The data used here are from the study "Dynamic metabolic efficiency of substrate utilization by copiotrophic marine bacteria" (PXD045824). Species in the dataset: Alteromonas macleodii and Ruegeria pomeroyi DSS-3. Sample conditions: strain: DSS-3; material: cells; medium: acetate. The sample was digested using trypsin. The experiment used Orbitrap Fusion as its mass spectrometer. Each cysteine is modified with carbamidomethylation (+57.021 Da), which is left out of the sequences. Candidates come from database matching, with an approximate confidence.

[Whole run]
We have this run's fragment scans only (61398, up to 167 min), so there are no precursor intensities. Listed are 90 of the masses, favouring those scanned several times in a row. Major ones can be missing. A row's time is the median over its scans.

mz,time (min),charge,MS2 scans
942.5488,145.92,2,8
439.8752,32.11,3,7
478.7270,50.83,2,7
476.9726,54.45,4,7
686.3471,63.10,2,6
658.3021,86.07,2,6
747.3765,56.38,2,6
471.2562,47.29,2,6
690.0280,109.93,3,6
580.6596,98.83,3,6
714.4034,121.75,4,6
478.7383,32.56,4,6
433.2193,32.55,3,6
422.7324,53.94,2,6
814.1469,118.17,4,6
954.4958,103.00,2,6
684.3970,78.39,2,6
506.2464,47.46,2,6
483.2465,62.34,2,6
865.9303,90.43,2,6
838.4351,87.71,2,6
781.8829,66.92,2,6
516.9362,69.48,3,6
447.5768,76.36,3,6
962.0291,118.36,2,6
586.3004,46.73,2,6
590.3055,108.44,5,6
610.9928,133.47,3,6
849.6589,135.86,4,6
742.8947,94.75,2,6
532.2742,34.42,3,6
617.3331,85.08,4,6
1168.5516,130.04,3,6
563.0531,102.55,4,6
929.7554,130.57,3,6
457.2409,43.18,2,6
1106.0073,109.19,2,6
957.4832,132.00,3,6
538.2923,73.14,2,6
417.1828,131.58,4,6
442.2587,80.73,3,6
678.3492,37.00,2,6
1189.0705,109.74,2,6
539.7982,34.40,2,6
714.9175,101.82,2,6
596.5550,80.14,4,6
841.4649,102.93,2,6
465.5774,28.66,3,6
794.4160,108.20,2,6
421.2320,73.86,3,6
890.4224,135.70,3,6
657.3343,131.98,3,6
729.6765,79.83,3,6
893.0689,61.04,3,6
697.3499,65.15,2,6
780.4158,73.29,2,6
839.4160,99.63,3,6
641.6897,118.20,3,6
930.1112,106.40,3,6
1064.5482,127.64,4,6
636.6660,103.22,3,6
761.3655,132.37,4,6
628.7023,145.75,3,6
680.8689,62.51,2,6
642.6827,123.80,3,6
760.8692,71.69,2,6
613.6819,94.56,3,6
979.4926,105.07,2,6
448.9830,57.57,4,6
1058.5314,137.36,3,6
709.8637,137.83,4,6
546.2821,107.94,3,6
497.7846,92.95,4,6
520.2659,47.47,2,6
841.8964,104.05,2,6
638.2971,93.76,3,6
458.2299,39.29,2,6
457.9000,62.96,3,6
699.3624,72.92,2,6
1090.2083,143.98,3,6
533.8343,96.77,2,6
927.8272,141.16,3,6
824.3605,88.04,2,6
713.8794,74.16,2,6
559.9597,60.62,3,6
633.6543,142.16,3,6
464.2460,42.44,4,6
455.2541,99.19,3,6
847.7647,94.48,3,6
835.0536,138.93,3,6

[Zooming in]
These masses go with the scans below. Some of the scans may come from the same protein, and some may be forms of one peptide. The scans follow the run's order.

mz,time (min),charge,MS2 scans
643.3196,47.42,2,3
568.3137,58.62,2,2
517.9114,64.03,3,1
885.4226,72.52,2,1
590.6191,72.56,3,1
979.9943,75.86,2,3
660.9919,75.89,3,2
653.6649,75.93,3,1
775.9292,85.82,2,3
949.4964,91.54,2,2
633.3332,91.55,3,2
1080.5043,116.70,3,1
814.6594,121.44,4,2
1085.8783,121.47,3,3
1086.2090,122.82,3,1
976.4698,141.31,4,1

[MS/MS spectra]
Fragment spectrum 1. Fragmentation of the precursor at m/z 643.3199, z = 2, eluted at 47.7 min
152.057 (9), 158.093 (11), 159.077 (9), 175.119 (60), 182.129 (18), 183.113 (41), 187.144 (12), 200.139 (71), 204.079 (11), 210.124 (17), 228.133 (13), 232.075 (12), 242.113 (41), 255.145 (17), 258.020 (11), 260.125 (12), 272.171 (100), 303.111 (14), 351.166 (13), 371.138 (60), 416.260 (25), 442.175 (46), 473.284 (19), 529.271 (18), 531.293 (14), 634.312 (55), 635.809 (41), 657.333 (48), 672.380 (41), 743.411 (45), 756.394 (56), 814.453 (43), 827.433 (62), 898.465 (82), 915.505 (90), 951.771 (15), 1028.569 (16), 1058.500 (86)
Sequence: QVCAAVQAGEPR - 99%
Protein: Peptidase T (pepT, Q5LLU1)
Labelled peaks: 175.119 -> y1, 272.171 -> y2, 529.271 -> y5, 657.333 -> y6, 756.394 -> y7, 827.433 -> y8, 898.465 -> y9, 1058.500 -> y10, 228.133 -> b2, 158.093 -> y1-NH3, 255.145 -> y2-NH3, 210.124 -> b2-H2O, 371.138 -> b3-NH3, 442.175 -> b4-NH3, 200.139 -> a2, 634.312 -> prec-H2O 2+, 204.079 -> int. CA-CO, 232.075 -> int. CA, 303.111 -> int. CAA

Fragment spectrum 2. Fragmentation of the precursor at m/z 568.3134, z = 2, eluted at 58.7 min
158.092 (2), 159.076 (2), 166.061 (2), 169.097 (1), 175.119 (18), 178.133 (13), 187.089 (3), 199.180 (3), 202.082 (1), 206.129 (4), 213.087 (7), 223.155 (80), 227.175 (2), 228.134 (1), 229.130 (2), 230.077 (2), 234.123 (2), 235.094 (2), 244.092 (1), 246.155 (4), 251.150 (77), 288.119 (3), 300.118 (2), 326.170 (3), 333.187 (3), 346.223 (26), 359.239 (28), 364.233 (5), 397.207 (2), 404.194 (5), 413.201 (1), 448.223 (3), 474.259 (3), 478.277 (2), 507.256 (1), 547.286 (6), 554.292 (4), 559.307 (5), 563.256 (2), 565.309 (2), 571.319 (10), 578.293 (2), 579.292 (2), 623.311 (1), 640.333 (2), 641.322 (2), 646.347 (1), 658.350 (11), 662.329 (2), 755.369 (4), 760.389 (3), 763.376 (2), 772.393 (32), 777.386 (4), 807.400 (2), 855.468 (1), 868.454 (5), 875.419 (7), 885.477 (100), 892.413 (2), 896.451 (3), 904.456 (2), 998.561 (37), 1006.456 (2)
Sequence: HLLNSPDIAR - 99%
Protein: Peptidase T (pepT, Q5LLU1)
Labelled peaks: 175.119 -> y1, 246.155 -> y2, 359.239 -> y3, 571.319 -> y5, 658.350 -> y6, 772.393 -> y7, 885.477 -> y8, 998.561 -> y9, 251.150 -> b2, 364.233 -> b3, 478.277 -> b4, 565.309 -> b5, 777.386 -> b7, 158.092 -> y1-NH3, 229.130 -> y2-NH3, 554.292 -> y5-NH3, 641.322 -> y6-NH3, 755.369 -> y7-NH3, 868.454 -> y8-NH3, 346.223 -> b3-H2O, 223.155 -> a2, 559.307 -> prec-H2O 2+, 199.180 -> int. LL-CO, 202.082 -> int. NS, 213.087 -> int. PD, 227.175 -> int. LL, 228.134 -> int. LN, 300.118 -> int. SPD, 326.170 -> int. PDI, 397.207 -> int. PDIA, 413.201 -> int. SPDI
Likely co-fragmented peptide: MMDNVVDASR (2+), giving 333.187 -> y3, 547.286 -> y5, 646.347 -> y6, 760.389 -> y7, 875.419 -> y8, 1006.456 -> y9

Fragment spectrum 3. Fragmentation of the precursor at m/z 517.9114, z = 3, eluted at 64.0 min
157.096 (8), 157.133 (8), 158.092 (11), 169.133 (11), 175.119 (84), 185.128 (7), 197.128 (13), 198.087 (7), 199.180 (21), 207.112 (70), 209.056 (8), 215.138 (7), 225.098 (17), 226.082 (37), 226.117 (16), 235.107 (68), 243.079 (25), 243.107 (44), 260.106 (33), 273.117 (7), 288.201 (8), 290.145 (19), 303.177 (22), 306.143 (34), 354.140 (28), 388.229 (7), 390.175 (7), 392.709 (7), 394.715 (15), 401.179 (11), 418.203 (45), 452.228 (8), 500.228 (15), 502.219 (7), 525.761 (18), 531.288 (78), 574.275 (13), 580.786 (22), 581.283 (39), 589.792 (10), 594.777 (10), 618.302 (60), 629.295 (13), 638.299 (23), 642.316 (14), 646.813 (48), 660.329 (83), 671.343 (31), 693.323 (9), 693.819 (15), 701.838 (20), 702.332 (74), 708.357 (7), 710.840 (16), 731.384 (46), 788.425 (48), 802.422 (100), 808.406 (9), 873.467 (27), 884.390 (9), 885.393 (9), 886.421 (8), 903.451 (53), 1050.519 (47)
Sequence: MQNQFDKELQDR - 99%
Protein: Peptidase T (pepT, Q5LLU1)
Labelled peaks: 175.119 -> y1, 290.145 -> y2, 418.203 -> y3, 531.288 -> y4, 660.329 -> y5, 788.425 -> y6, 394.715 -> y6 2+, 903.451 -> y7, 452.228 -> y7 2+, 1050.519 -> y8, 525.761 -> y8 2+, 589.792 -> y9 2+, 646.813 -> y10 2+, 710.840 -> y11 2+, 260.106 -> b2, 158.092 -> y1-NH3, 273.117 -> y2-NH3, 401.179 -> y3-NH3, 642.316 -> y5-H2O, 886.421 -> y7-NH3, 580.786 -> y9-H2O 2+, 581.283 -> y9-NH3 2+, 638.299 -> y10-NH3 2+, 701.838 -> y11-H2O 2+, 702.332 -> y11-NH3 2+, 243.079 -> b2-NH3, 502.219 -> b8-H2O 2+, 243.107 -> int. QN, 390.175 -> int. NQF

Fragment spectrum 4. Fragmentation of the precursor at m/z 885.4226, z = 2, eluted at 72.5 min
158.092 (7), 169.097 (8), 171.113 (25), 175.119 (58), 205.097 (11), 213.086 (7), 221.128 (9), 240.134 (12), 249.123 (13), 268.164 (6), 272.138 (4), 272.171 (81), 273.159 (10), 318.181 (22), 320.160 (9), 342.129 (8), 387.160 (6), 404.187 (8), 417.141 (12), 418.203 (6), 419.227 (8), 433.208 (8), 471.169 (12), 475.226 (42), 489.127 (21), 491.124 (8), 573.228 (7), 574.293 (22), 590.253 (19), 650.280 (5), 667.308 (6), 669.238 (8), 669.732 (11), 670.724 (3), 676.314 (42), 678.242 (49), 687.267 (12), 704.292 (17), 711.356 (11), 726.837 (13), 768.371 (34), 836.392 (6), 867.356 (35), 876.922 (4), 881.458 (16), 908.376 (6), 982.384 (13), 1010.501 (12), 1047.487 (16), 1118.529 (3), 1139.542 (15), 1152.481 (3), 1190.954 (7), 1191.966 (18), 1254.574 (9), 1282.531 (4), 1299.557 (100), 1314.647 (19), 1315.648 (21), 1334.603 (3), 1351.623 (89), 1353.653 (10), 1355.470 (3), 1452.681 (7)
Sequence: VAFTPDEEIGHGVNER - 98%
Protein: Peptidase T (pepT, Q5LLU1)
Labelled peaks: 175.119 -> y1, 418.203 -> y3, 574.293 -> y5, 711.356 -> y6, 768.371 -> y7, 881.458 -> y8, 1010.501 -> y9, 1139.542 -> y10, 1254.574 -> y11, 1351.623 -> y12, 676.314 -> y12 2+, 1452.681 -> y13, 726.837 -> y13 2+, 171.113 -> b2, 318.181 -> b3, 419.227 -> b4, 158.092 -> y1-NH3, 1334.603 -> y12-NH3, 667.308 -> y12-H2O 2+, 320.160 -> int. AFT, 342.129 -> int. PDE, 471.169 -> int. PDEE
Likely co-fragmented peptide: LTPAAPVAPGGTCLESAR (2+), giving 836.392 -> y7, 1047.487 -> y10, 1118.529 -> y11, 1314.647 -> y13

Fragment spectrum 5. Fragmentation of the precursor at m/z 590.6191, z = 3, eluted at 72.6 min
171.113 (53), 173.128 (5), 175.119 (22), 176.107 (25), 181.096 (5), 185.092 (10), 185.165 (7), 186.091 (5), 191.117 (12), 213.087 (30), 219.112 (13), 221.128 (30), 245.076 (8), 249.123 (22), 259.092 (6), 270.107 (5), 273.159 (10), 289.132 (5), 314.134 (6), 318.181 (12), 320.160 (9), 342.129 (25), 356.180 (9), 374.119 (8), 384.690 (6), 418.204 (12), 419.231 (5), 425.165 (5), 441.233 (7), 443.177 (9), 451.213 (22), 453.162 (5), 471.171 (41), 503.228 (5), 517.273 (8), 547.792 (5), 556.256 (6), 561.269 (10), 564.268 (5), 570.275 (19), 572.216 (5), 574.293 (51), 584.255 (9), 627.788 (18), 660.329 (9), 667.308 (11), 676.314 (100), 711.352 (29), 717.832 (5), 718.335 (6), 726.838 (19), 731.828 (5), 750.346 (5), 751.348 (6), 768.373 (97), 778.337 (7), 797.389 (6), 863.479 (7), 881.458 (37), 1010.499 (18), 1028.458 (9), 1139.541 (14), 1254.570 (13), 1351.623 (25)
Same neutral mass as scan 4, in a different charge state and at about the same time. The peaks in common include that scan's y7, y8, y9, y10, y11, y12, y12 2+ and y13 2+.
Sequence: VAFTPDEEIGHGVNER - 99%
Protein: Peptidase T (pepT, Q5LLU1)
Labelled peaks: 175.119 -> y1, 418.204 -> y3, 517.273 -> y4, 574.293 -> y5, 711.352 -> y6, 356.180 -> y6 2+, 768.373 -> y7, 384.690 -> y7 2+, 881.458 -> y8, 441.233 -> y8 2+, 1010.499 -> y9, 1139.541 -> y10, 570.275 -> y10 2+, 1254.570 -> y11, 627.788 -> y11 2+, 1351.623 -> y12, 676.314 -> y12 2+, 726.838 -> y13 2+, 171.113 -> b2, 318.181 -> b3, 419.231 -> b4, 751.348 -> y7-NH3, 561.269 -> y10-H2O 2+, 667.308 -> y12-H2O 2+, 717.832 -> y13-H2O 2+, 185.092 -> int. PD-CO, 191.117 -> int. AF-CO, 213.087 -> int. PD, 219.112 -> int. AF, 221.128 -> int. FT-CO, 245.076 -> int. DE, 249.123 -> int. FT, 259.092 -> int. EE, 314.134 -> int. TPD, 320.160 -> int. AFT, 342.129 -> int. PDE, 374.119 -> int. DEE, 443.177 -> int. TPDE, 471.171 -> int. PDEE, 584.255 -> int. PDEEI, 718.335 -> y13-H2O 2+ 13C
Likely co-fragmented peptide: CKVDLPRPQQQPDGSLVACHAVEEGR (5+), giving 289.132 -> b2, 503.228 -> b4, 660.329 -> y6, 797.389 -> y7, 1028.458 -> y9

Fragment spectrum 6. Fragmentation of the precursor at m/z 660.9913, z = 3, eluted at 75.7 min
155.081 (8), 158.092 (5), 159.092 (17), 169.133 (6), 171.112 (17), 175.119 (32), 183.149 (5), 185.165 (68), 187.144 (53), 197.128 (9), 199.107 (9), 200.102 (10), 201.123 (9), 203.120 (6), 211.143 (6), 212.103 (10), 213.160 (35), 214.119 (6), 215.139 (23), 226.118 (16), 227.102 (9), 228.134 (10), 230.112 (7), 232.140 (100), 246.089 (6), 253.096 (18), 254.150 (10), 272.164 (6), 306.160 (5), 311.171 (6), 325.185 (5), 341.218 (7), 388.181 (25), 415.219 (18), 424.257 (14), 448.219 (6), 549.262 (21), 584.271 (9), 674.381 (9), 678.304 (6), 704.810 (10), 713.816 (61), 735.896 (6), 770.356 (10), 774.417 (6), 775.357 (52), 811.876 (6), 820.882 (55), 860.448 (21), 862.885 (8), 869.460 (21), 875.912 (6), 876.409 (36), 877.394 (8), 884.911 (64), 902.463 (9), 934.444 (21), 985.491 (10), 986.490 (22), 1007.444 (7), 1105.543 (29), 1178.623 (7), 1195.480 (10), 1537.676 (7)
Sequence: no reliable match

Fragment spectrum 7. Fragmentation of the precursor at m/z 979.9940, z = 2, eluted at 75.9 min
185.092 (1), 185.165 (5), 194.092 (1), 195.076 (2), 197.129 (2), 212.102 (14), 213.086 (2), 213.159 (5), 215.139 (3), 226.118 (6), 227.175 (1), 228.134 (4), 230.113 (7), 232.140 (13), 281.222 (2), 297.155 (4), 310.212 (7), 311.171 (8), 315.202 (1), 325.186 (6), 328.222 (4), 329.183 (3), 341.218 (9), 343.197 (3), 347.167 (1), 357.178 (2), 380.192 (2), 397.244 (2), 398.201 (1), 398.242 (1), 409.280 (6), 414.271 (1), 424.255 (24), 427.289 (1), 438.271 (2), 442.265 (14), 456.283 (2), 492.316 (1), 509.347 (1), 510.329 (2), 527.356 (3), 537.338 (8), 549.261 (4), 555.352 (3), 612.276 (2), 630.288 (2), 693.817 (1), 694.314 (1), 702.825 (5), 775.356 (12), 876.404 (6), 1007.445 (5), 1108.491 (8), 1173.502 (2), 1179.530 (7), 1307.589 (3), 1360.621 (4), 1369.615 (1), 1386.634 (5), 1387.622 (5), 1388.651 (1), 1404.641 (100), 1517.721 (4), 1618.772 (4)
Sequence: IVQTLPQATMTPETTDGR - 99%
Protein: Peptidase T (pepT, Q5LLU1)
Labelled peaks: 232.140 -> y2, 347.167 -> y3, 549.261 -> y5, 775.356 -> y7, 876.404 -> y8, 1007.445 -> y9, 1108.491 -> y10, 1179.530 -> y11, 1307.589 -> y12, 1404.641 -> y13, 702.825 -> y13 2+, 1517.721 -> y14, 1618.772 -> y15, 213.159 -> b2, 341.218 -> b3, 442.265 -> b4, 555.352 -> b5, 1386.634 -> y13-H2O, 1387.622 -> y13-NH3, 693.817 -> y13-H2O 2+, 694.314 -> y13-NH3 2+, 424.255 -> b4-H2O, 537.338 -> b5-H2O, 185.165 -> a2, 414.271 -> a4, 527.356 -> a5, 197.129 -> int. TL-H2O, 212.102 -> int. QT-H2O, 215.139 -> int. TL, 226.118 -> int. PQ, 228.134 -> int. VQ, 230.113 -> int. QT, 297.155 -> int. PQA, 311.171 -> int. VQT-H2O, 325.186 -> int. QTL-H2O, 329.183 -> int. VQT, 343.197 -> int. QTL, 398.201 -> int. PQAT, 630.288 -> int. PQATMT

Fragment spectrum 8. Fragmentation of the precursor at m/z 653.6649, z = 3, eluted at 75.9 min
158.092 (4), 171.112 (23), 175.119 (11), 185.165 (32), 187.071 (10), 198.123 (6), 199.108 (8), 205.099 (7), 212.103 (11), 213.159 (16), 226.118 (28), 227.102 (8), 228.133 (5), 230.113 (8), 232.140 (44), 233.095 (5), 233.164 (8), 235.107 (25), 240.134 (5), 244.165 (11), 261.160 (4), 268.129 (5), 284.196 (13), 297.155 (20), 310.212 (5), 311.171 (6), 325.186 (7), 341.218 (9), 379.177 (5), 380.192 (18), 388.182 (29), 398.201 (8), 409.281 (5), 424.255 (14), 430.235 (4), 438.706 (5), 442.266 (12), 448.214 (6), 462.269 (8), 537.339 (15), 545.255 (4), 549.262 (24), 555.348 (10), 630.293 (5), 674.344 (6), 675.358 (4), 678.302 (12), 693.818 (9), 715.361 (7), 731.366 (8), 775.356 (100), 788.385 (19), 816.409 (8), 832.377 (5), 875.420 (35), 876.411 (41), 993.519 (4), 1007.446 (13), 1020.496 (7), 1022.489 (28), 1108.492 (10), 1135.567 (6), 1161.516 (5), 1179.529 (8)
Same neutral mass as scan 7, at another charge and at about the same time. Shared peaks include that scan's b5, y2, y5, y7, y8, y9, y10 and y11.
Sequence: IVQTLPQATMTPETTDGR - 99%
Protein: Peptidase T (pepT, Q5LLU1)
Labelled peaks: 175.119 -> y1, 232.140 -> y2, 448.214 -> y4, 549.262 -> y5, 678.302 -> y6, 775.356 -> y7, 388.182 -> y7 2+, 876.411 -> y8, 438.706 -> y8 2+, 1007.446 -> y9, 1108.492 -> y10, 1179.529 -> y11, 213.159 -> b2, 341.218 -> b3, 442.266 -> b4, 555.348 -> b5, 158.092 -> y1-NH3, 379.177 -> y7-H2O 2+, 1161.516 -> y11-H2O, 693.818 -> y13-H2O 2+, 424.255 -> b4-H2O, 537.339 -> b5-H2O, 185.165 -> a2, 198.123 -> int. PQ-CO, 199.108 -> int. TP, 205.099 -> int. TM-CO, 212.103 -> int. QT-H2O, 226.118 -> int. PQ, 227.102 -> int. PE, 228.133 -> int. VQ, 230.113 -> int. QT, 233.095 -> int. TM, 297.155 -> int. PQA, 398.201 -> int. PQAT, 630.293 -> int. PQATMT
Likely co-fragmented peptide: AVIFSGGPDSVTR (2+), giving 171.112 -> b2, 284.196 -> b3, 462.269 -> y4, 674.344 -> y6, 731.366 -> y7, 788.385 -> y8, 875.420 -> y9, 1022.489 -> y10, 1135.567 -> y11

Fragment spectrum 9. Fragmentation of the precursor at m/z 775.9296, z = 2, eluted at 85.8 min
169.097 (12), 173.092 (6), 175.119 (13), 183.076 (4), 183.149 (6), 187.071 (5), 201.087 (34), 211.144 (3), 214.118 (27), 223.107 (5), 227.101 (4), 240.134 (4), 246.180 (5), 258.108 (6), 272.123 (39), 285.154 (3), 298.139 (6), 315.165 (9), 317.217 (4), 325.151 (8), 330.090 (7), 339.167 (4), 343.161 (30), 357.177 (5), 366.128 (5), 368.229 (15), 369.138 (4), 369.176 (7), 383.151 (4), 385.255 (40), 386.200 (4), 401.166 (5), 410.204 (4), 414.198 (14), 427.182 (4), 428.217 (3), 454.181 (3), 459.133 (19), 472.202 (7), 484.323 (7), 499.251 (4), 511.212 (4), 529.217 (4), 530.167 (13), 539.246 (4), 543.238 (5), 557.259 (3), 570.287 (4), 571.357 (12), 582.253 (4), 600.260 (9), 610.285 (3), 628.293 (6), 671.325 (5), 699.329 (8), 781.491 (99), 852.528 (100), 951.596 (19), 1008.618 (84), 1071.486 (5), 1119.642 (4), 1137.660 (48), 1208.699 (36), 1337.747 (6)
Sequence: AAAEAEGVAPISVPIR - 99%
Protein: Peptidase T (pepT, Q5LLU1)
Labelled peaks: 175.119 -> y1, 385.255 -> y3, 484.323 -> y4, 571.357 -> y5, 781.491 -> y7, 852.528 -> y8, 951.596 -> y9, 1008.618 -> y10, 1137.660 -> y11, 1208.699 -> y12, 1337.747 -> y13, 214.118 -> b3, 343.161 -> b4, 414.198 -> b5, 543.238 -> b6, 600.260 -> b7, 699.329 -> b8, 368.229 -> y3-NH3, 1119.642 -> y11-H2O, 325.151 -> b4-H2O, 582.253 -> b7-H2O, 315.165 -> a4, 386.200 -> a5, 169.097 -> int. AP, 173.092 -> int. AE-CO, 183.076 -> int. AE-H2O, 183.149 -> int. PI-CO, 187.071 -> int. EG, 201.087 -> int. AE, 211.144 -> int. PI, 258.108 -> int. AEG, 272.123 -> int. AAE, 357.177 -> int. AEGV, 401.166 -> int. AEAE

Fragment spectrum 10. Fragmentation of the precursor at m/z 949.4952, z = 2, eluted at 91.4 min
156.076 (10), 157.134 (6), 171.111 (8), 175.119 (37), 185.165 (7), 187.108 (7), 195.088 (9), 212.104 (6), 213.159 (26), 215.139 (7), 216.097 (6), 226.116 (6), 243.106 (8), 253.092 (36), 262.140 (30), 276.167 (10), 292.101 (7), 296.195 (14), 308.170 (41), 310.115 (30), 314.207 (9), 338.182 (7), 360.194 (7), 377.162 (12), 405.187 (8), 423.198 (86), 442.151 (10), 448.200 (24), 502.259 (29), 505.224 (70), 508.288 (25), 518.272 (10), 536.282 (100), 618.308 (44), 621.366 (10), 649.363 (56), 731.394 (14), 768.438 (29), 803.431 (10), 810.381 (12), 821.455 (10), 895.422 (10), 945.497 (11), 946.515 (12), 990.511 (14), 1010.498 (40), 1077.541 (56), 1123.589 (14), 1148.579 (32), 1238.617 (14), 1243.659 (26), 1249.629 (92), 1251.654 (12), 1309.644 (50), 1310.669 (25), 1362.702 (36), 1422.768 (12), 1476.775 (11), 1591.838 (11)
Sequence: IGHDLITASGTTLLGADDK - 99%
Protein: Peptidase T (pepT, Q5LLU1)
Labelled peaks: 262.140 -> y2, 377.162 -> y3, 448.200 -> y4, 505.224 -> y5, 618.308 -> y6, 731.394 -> y7, 990.511 -> y10, 1077.541 -> y11, 1148.579 -> y12, 1249.629 -> y13, 1362.702 -> y14, 171.111 -> b2, 308.170 -> b3, 423.198 -> b4, 536.282 -> b5, 649.363 -> b6, 821.455 -> b8, 405.187 -> b4-H2O, 518.272 -> b5-H2O, 803.431 -> b8-H2O, 508.288 -> a5, 195.088 -> int. GH, 215.139 -> int. IT, 216.097 -> int. ASG, 253.092 -> int. HD, 310.115 -> int. GHD
Likely co-fragmented peptide: VLTYIADITVNGHPETR (2+), giving 175.119 -> y1, 213.159 -> b2, 276.167 -> y2, 314.207 -> b3, 502.259 -> y4, 810.381 -> y7, 1010.498 -> y9, 1123.589 -> y10, 1238.617 -> y11, 1309.644 -> y12

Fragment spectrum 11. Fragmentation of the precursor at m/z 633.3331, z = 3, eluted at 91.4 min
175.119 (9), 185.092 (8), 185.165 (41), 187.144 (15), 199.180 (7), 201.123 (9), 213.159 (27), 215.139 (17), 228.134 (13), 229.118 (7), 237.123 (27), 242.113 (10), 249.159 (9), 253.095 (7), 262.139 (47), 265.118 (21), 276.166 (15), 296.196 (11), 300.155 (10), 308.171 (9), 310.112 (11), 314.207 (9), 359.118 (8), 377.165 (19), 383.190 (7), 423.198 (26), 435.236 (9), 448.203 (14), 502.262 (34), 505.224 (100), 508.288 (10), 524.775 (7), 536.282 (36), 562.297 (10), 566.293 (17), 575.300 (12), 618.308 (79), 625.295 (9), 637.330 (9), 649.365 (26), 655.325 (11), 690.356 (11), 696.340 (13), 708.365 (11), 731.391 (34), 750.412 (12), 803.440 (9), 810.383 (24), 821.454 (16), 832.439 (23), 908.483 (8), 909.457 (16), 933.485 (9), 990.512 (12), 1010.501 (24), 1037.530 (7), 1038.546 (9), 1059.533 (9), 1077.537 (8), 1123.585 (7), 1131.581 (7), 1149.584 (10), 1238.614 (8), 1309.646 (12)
Same neutral mass as scan 10, in a different charge state and at about the same time. Recurring here: that scan's y2, y3, y4, y5, y6, y7, y10 and y11.
Sequence: IGHDLITASGTTLLGADDK - 99%
Protein: Peptidase T (pepT, Q5LLU1)
Labelled peaks: 262.139 -> y2, 377.165 -> y3, 448.203 -> y4, 505.224 -> y5, 618.308 -> y6, 731.391 -> y7, 832.439 -> y8, 933.485 -> y9, 990.512 -> y10, 1077.537 -> y11, 308.171 -> b3, 423.198 -> b4, 536.282 -> b5, 649.365 -> b6, 750.412 -> b7, 821.454 -> b8, 908.483 -> b9, 1059.533 -> y11-H2O, 803.440 -> b8-H2O, 524.775 -> b11-H2O 2+, 1149.584 -> b12-H2O, 575.300 -> b12-H2O 2+, 508.288 -> a5, 187.144 -> int. IT-CO, 201.123 -> int. DL-CO, 215.139 -> int. IT, 229.118 -> int. DL, 310.112 -> int. GHD, 359.118 -> int. GADD
Likely co-fragmented peptide: VLTYIADITVNGHPETR (3+), giving 175.119 -> y1, 213.159 -> b2, 276.166 -> y2, 314.207 -> b3, 502.262 -> y4, 696.340 -> y6, 810.383 -> y7, 909.457 -> y8, 1010.501 -> y9, 1123.585 -> y10, 1238.614 -> y11, 1309.646 -> y12

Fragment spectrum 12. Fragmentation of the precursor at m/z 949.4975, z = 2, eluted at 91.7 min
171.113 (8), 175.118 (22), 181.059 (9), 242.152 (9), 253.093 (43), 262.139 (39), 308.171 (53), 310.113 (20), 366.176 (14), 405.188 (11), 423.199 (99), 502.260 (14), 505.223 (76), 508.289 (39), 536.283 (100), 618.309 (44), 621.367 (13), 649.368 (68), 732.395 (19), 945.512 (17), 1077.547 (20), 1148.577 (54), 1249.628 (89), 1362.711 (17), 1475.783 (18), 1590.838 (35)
Same neutral mass as scan 11, in a different charge state and at about the same time. Recurring here: scan 11's b3, b4, b5, b6, y2, y5, y6 and y11.
Sequence: IGHDLITASGTTLLGADDK - 99%
Protein: Peptidase T (pepT, Q5LLU1)
Labelled peaks: 262.139 -> y2, 505.223 -> y5, 618.309 -> y6, 1077.547 -> y11, 1148.577 -> y12, 1249.628 -> y13, 1362.711 -> y14, 1475.783 -> y15, 1590.838 -> y16, 171.113 -> b2, 308.171 -> b3, 423.199 -> b4, 536.283 -> b5, 649.368 -> b6, 405.188 -> b4-H2O, 732.395 -> b7-H2O, 508.289 -> a5, 621.367 -> a6, 242.152 -> int. LGA, 253.093 -> int. HD, 310.113 -> int. GHD, 366.176 -> int. HDL

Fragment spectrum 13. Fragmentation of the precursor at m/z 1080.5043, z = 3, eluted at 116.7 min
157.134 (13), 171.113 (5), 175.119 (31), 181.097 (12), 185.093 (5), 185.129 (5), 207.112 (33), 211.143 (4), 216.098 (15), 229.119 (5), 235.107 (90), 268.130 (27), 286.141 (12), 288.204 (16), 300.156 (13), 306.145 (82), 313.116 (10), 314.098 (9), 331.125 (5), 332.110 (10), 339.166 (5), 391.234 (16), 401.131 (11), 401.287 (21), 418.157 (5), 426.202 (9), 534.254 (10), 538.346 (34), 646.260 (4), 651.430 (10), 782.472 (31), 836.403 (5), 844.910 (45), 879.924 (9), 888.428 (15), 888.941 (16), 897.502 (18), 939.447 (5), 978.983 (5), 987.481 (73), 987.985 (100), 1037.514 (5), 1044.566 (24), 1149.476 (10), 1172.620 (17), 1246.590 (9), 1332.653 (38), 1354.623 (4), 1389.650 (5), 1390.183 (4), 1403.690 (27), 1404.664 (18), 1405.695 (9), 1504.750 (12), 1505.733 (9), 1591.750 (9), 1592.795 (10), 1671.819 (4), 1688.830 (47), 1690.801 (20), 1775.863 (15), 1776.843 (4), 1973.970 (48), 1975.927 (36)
Sequence: YAAIDSQSDESVPTSPSTACQFDMLHLLR - 99%
Protein: Peptidase T (pepT, Q5LLU1)
Labelled peaks: 175.119 -> y1, 288.204 -> y2, 401.287 -> y3, 538.346 -> y4, 651.430 -> y5, 782.472 -> y6, 897.502 -> y7, 1044.566 -> y8, 1172.620 -> y9, 1332.653 -> y10, 1403.690 -> y11, 1504.750 -> y12, 1591.750 -> y13, 1688.830 -> y14, 844.910 -> y14 2+, 1775.863 -> y15, 888.428 -> y15 2+, 1973.970 -> y17, 987.481 -> y17 2+, 235.107 -> b2, 306.145 -> b3, 534.254 -> b5, 1671.819 -> y14-NH3, 836.403 -> y14-NH3 2+, 879.924 -> y15-NH3 2+, 978.983 -> y17-NH3 2+, 1149.476 -> b11-H2O, 207.112 -> a2, 157.134 -> int. AI-CO, 185.093 -> int. SP, 185.129 -> int. AI, 216.098 -> int. SQ, 229.119 -> int. ID, 268.130 -> int. PTS-H2O, 286.141 -> int. PTS, 300.156 -> int. AID, 313.116 -> int. DSQ-H2O, 314.098 -> int. SDE-H2O, 331.125 -> int. DSQ, 332.110 -> int. SDE, 418.157 -> int. DSQS, 987.985 -> y17 2+ 13C

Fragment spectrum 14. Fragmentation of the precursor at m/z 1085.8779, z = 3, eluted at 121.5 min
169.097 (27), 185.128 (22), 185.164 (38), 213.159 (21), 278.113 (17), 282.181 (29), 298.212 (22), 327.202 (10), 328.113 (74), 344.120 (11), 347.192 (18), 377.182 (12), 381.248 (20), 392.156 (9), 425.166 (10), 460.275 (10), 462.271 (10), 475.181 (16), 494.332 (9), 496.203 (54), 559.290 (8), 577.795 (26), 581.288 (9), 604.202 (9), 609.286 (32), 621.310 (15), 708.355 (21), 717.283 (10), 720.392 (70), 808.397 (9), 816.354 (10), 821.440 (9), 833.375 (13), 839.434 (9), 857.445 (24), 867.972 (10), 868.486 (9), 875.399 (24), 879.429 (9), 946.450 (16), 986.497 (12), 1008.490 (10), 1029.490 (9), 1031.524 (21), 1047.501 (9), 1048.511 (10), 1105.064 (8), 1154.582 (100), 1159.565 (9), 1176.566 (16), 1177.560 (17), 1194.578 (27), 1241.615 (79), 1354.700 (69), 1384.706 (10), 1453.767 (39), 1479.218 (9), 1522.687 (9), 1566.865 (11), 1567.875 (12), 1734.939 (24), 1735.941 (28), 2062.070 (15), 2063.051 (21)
Sequence: VIGGYNGGDITFPDDPALVLSPAEHPYLAEK - 99%
Protein: Peptidase T (pepT, Q5LLU1)
Labelled peaks: 347.192 -> y3, 460.275 -> y4, 720.392 -> y6, 857.445 -> y7, 986.497 -> y8, 1154.582 -> y10, 577.795 -> y10 2+, 1241.615 -> y11, 621.310 -> y11 2+, 1354.700 -> y12, 1453.767 -> y13, 1734.939 -> y16, 867.972 -> y16 2+, 1031.524 -> y19 2+, 1105.064 -> y20 2+, 213.159 -> b2, 327.202 -> b4, 833.375 -> b9, 1047.501 -> b11, 1194.578 -> b12, 839.434 -> y7-H2O, 816.354 -> b9-NH3, 1029.490 -> b11-H2O, 1176.566 -> b12-H2O, 1177.560 -> b12-NH3, 185.164 -> a2, 169.097 -> int. PA, 185.128 -> int. AL, 278.113 -> int. YN, 282.181 -> int. PAL, 328.113 -> int. PDD, 344.120 -> int. NGGD, 381.248 -> int. PALV, 392.156 -> int. GGYN, 425.166 -> int. PDDP, 475.181 -> int. FPDD, 494.332 -> int. PALVL, 496.203 -> int. PDDPA, 609.286 -> int. PDDPAL, 1048.511 -> b11 13C, 1735.941 -> y16 13C

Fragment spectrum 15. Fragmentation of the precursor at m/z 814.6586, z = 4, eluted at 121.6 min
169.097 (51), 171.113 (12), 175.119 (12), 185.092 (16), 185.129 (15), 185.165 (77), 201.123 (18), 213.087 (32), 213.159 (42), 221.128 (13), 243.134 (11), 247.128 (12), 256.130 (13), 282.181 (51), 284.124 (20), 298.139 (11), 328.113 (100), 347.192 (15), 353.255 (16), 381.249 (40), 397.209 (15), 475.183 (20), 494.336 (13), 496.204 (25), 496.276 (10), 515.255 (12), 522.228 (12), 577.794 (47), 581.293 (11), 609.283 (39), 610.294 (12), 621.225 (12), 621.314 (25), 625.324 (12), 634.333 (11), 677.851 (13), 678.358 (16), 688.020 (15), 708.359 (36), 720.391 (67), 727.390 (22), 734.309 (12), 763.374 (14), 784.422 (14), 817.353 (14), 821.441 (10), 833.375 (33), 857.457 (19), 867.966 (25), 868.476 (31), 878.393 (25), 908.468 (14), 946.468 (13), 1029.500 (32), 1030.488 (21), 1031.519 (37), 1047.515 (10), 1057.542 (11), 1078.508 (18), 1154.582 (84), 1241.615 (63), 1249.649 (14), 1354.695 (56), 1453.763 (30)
The same neutral mass as scan 14, in a different charge state and at about the same time. The peaks in common include scan 14's y10, y10 2+, y11, y11 2+, y12, y13, y16 2+ and y19 2+.
Sequence: VIGGYNGGDITFPDDPALVLSPAEHPYLAEK - 90%
Protein: Peptidase T (pepT, Q5LLU1)
Labelled peaks: 347.192 -> y3, 720.391 -> y6, 857.457 -> y7, 1057.542 -> y9, 1154.582 -> y10, 577.794 -> y10 2+, 1241.615 -> y11, 621.314 -> y11 2+, 1354.695 -> y12, 677.851 -> y12 2+, 1453.763 -> y13, 727.390 -> y13 2+, 867.966 -> y16 2+, 1031.519 -> y19 2+, 688.020 -> y19 3+, 213.159 -> b2, 833.375 -> b9, 946.468 -> b10, 1047.515 -> b11, 1029.500 -> b11-H2O, 1030.488 -> b11-NH3, 185.165 -> a2, 169.097 -> int. PA, 171.113 -> int. IG, 185.092 -> int. SP, 185.129 -> int. AL, 201.123 -> int. LS, 213.087 -> int. PD, 256.130 -> int. SPA, 282.181 -> int. PAL, 284.124 -> int. DPA, 298.139 -> int. PAE, 328.113 -> int. PDD, 381.249 -> int. PALV, 397.209 -> int. DPAL, 475.183 -> int. FPDD, 494.336 -> int. PALVL, 496.204 -> int. PDDPA, 609.283 -> int. PDDPAL, 678.358 -> y12 2+ 13C

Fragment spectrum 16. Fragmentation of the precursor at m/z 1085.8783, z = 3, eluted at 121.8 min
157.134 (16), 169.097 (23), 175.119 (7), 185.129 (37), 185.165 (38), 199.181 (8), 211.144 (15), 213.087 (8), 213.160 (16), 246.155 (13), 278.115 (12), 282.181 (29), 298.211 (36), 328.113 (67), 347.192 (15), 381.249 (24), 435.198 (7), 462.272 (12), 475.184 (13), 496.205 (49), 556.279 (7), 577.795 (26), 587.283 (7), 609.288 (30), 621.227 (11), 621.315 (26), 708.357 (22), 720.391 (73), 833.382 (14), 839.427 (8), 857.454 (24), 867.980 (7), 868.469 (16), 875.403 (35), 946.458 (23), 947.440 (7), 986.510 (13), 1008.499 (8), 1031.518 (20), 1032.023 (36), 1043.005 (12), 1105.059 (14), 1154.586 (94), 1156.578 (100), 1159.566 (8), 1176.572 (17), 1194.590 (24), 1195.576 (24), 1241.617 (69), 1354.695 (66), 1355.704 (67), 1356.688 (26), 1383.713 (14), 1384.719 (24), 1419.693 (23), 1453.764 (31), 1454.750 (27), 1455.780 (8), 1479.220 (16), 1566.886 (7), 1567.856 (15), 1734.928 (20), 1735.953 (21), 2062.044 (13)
Same precursor as scan 14 and at about the same time. Recurring here: scan 14's y11, y11 2+, y12, y13, y16, y16 2+, y19 2+ and y20 2+.
Sequence: VIGGYNGGDITFPDDPALVLSPAEHPYLAEK - 90%
Protein: Peptidase T (pepT, Q5LLU1)
Labelled peaks: 347.192 -> y3, 720.391 -> y6, 857.454 -> y7, 986.510 -> y8, 1154.586 -> y10, 577.795 -> y10 2+, 1241.617 -> y11, 621.315 -> y11 2+, 1354.695 -> y12, 1453.764 -> y13, 1734.928 -> y16, 867.980 -> y16 2+, 2062.044 -> y19, 1031.518 -> y19 2+, 1105.059 -> y20 2+, 213.160 -> b2, 833.382 -> b9, 946.458 -> b10, 1194.590 -> b12, 839.427 -> y7-H2O, 587.283 -> b6-NH3, 1176.572 -> b12-H2O, 185.165 -> a2, 157.134 -> int. AL-CO, 169.097 -> int. PA, 185.129 -> int. AL, 213.087 -> int. PD, 278.115 -> int. YN, 282.181 -> int. PAL, 328.113 -> int. PDD, 381.249 -> int. PALV, 435.198 -> int. PAEH, 475.184 -> int. FPDD, 496.205 -> int. PDDPA, 609.288 -> int. PDDPAL, 1032.023 -> y19 2+ 13C, 1355.704 -> y12 13C

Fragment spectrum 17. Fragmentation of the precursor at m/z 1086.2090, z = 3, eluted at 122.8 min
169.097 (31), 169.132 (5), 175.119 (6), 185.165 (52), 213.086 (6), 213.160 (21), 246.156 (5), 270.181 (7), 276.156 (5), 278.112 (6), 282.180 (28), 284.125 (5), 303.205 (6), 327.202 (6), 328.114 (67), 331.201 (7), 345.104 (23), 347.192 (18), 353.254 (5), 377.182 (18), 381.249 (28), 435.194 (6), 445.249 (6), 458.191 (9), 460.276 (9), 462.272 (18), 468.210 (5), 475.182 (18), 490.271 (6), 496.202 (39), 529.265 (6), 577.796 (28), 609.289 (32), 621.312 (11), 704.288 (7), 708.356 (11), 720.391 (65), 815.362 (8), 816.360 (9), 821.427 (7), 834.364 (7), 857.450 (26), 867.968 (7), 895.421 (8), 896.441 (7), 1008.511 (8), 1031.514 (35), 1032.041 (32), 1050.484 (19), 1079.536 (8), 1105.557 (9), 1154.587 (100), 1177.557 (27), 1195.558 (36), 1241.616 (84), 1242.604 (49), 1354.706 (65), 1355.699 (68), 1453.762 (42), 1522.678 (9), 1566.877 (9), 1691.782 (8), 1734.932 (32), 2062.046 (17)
Against scan 16, the neutral mass is about 0.99 Da heavier. Recurring here: scan 16's y11, y11 2+, y12, y13, y16, y16 2+, y19 and y19 2+. Shifted by that mass: that scan's b9 to 834.364, b12 to 1195.558.
Sequence: VIGGYN(+0.98)GGDITFPDDPALVLSPAEHPYLAEK - 90%
Protein: Peptidase T (pepT, Q5LLU1)
Labelled peaks: 276.156 -> y2, 347.192 -> y3, 460.276 -> y4, 720.391 -> y6, 857.450 -> y7, 529.265 -> y9 2+, 1154.587 -> y10, 577.796 -> y10 2+, 1241.616 -> y11, 621.312 -> y11 2+, 1354.706 -> y12, 1453.762 -> y13, 1566.877 -> y14, 1734.932 -> y16, 867.968 -> y16 2+, 2062.046 -> y19, 1031.514 -> y19 2+, 213.160 -> b2, 270.181 -> b3, 327.202 -> b4, 490.271 -> b5, 834.364 -> b9, 1195.558 -> b12, 1522.678 -> b15, 816.360 -> b9-H2O, 1177.557 -> b12-H2O, 185.165 -> a2, 462.272 -> a5, 169.097 -> int. PA, 213.086 -> int. PD, 278.112 -> int. GGY, 282.180 -> int. PAL, 284.125 -> int. DPA, 328.114 -> int. PDD, 345.104 -> int. N(+0.98)GGD, 381.249 -> int. PALV, 475.182 -> int. FPDD, 496.202 -> int. PDDPA, 609.289 -> int. PDDPAL, 1355.699 -> y12 13C

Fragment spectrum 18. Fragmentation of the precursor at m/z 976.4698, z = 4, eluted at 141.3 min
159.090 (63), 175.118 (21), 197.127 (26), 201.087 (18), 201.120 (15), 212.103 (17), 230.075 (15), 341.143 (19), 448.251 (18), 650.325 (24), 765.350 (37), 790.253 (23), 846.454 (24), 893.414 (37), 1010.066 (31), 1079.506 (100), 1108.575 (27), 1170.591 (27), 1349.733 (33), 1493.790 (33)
Sequence: LTEMGVPTPN(+0.98)IFTGMQCIHGPLEWISVQDMATATR - 35% or LTEMGVPTPNIFTGMQCIHGPLEWISVQDMATATR picked at isotope +1 - 15% or LTEMGVPTPNIFTGMQ(+0.98)CIHGPLEWISVQDMATATR - 10% or something else - 40%
The extra dalton could be deamidation or an isotope peak.
Protein: Peptidase T (pepT, Q5LLU1), if the peptide is right
Labelled peaks, assuming the first: 175.118 -> y1, 448.251 -> y4, 650.325 -> y6, 765.350 -> y7, 893.414 -> y8, 1079.506 -> y10, 197.127 -> b2-H2O, 201.120 -> int. IS, 159.090 -> Imm-W

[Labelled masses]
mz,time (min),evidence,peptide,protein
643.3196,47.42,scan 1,QVCAAVQAGEPR,pepT
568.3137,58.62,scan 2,HLLNSPDIAR,pepT
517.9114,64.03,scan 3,MQNQFDKELQDR,pepT
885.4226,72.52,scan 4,VAFTPDEEIGHGVNER,pepT
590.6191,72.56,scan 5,VAFTPDEEIGHGVNER,pepT
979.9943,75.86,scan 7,IVQTLPQATMTPETTDGR,pepT
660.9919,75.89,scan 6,unknown,-
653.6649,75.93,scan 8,IVQTLPQATMTPETTDGR,pepT
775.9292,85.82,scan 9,AAAEAEGVAPISVPIR,pepT
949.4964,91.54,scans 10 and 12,IGHDLITASGTTLLGADDK,pepT
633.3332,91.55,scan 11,IGHDLITASGTTLLGADDK,pepT
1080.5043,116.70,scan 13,YAAIDSQSDESVPTSPSTACQFDMLHLLR,pepT
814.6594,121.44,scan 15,VIGGYNGGDITFPDDPALVLSPAEHPYLAEK,pepT
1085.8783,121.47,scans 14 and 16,VIGGYNGGDITFPDDPALVLSPAEHPYLAEK,pepT
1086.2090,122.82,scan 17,VIGGYN(+0.98)GGDITFPDDPALVLSPAEHPYLAEK,pepT
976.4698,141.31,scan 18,LTEMGVPTPN(+0.98)IFTGMQCIHGPLEWISVQDMATATR (only a guess),"pepT, if the peptide is right"

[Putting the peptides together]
- Scans 1, 2, 3, 4, 5, 7, 8, 9, 10, 11, 12, 13, 14, 15, 16 and 17: 9 peptides of Peptidase T (pepT, Q5LLU1). These scans cover residues 1-12, 16-44, 97-146, 158-167, 172-187, 246-263, 302-313 and 343-358 of its 412 residues. Scan 18 may belong here too.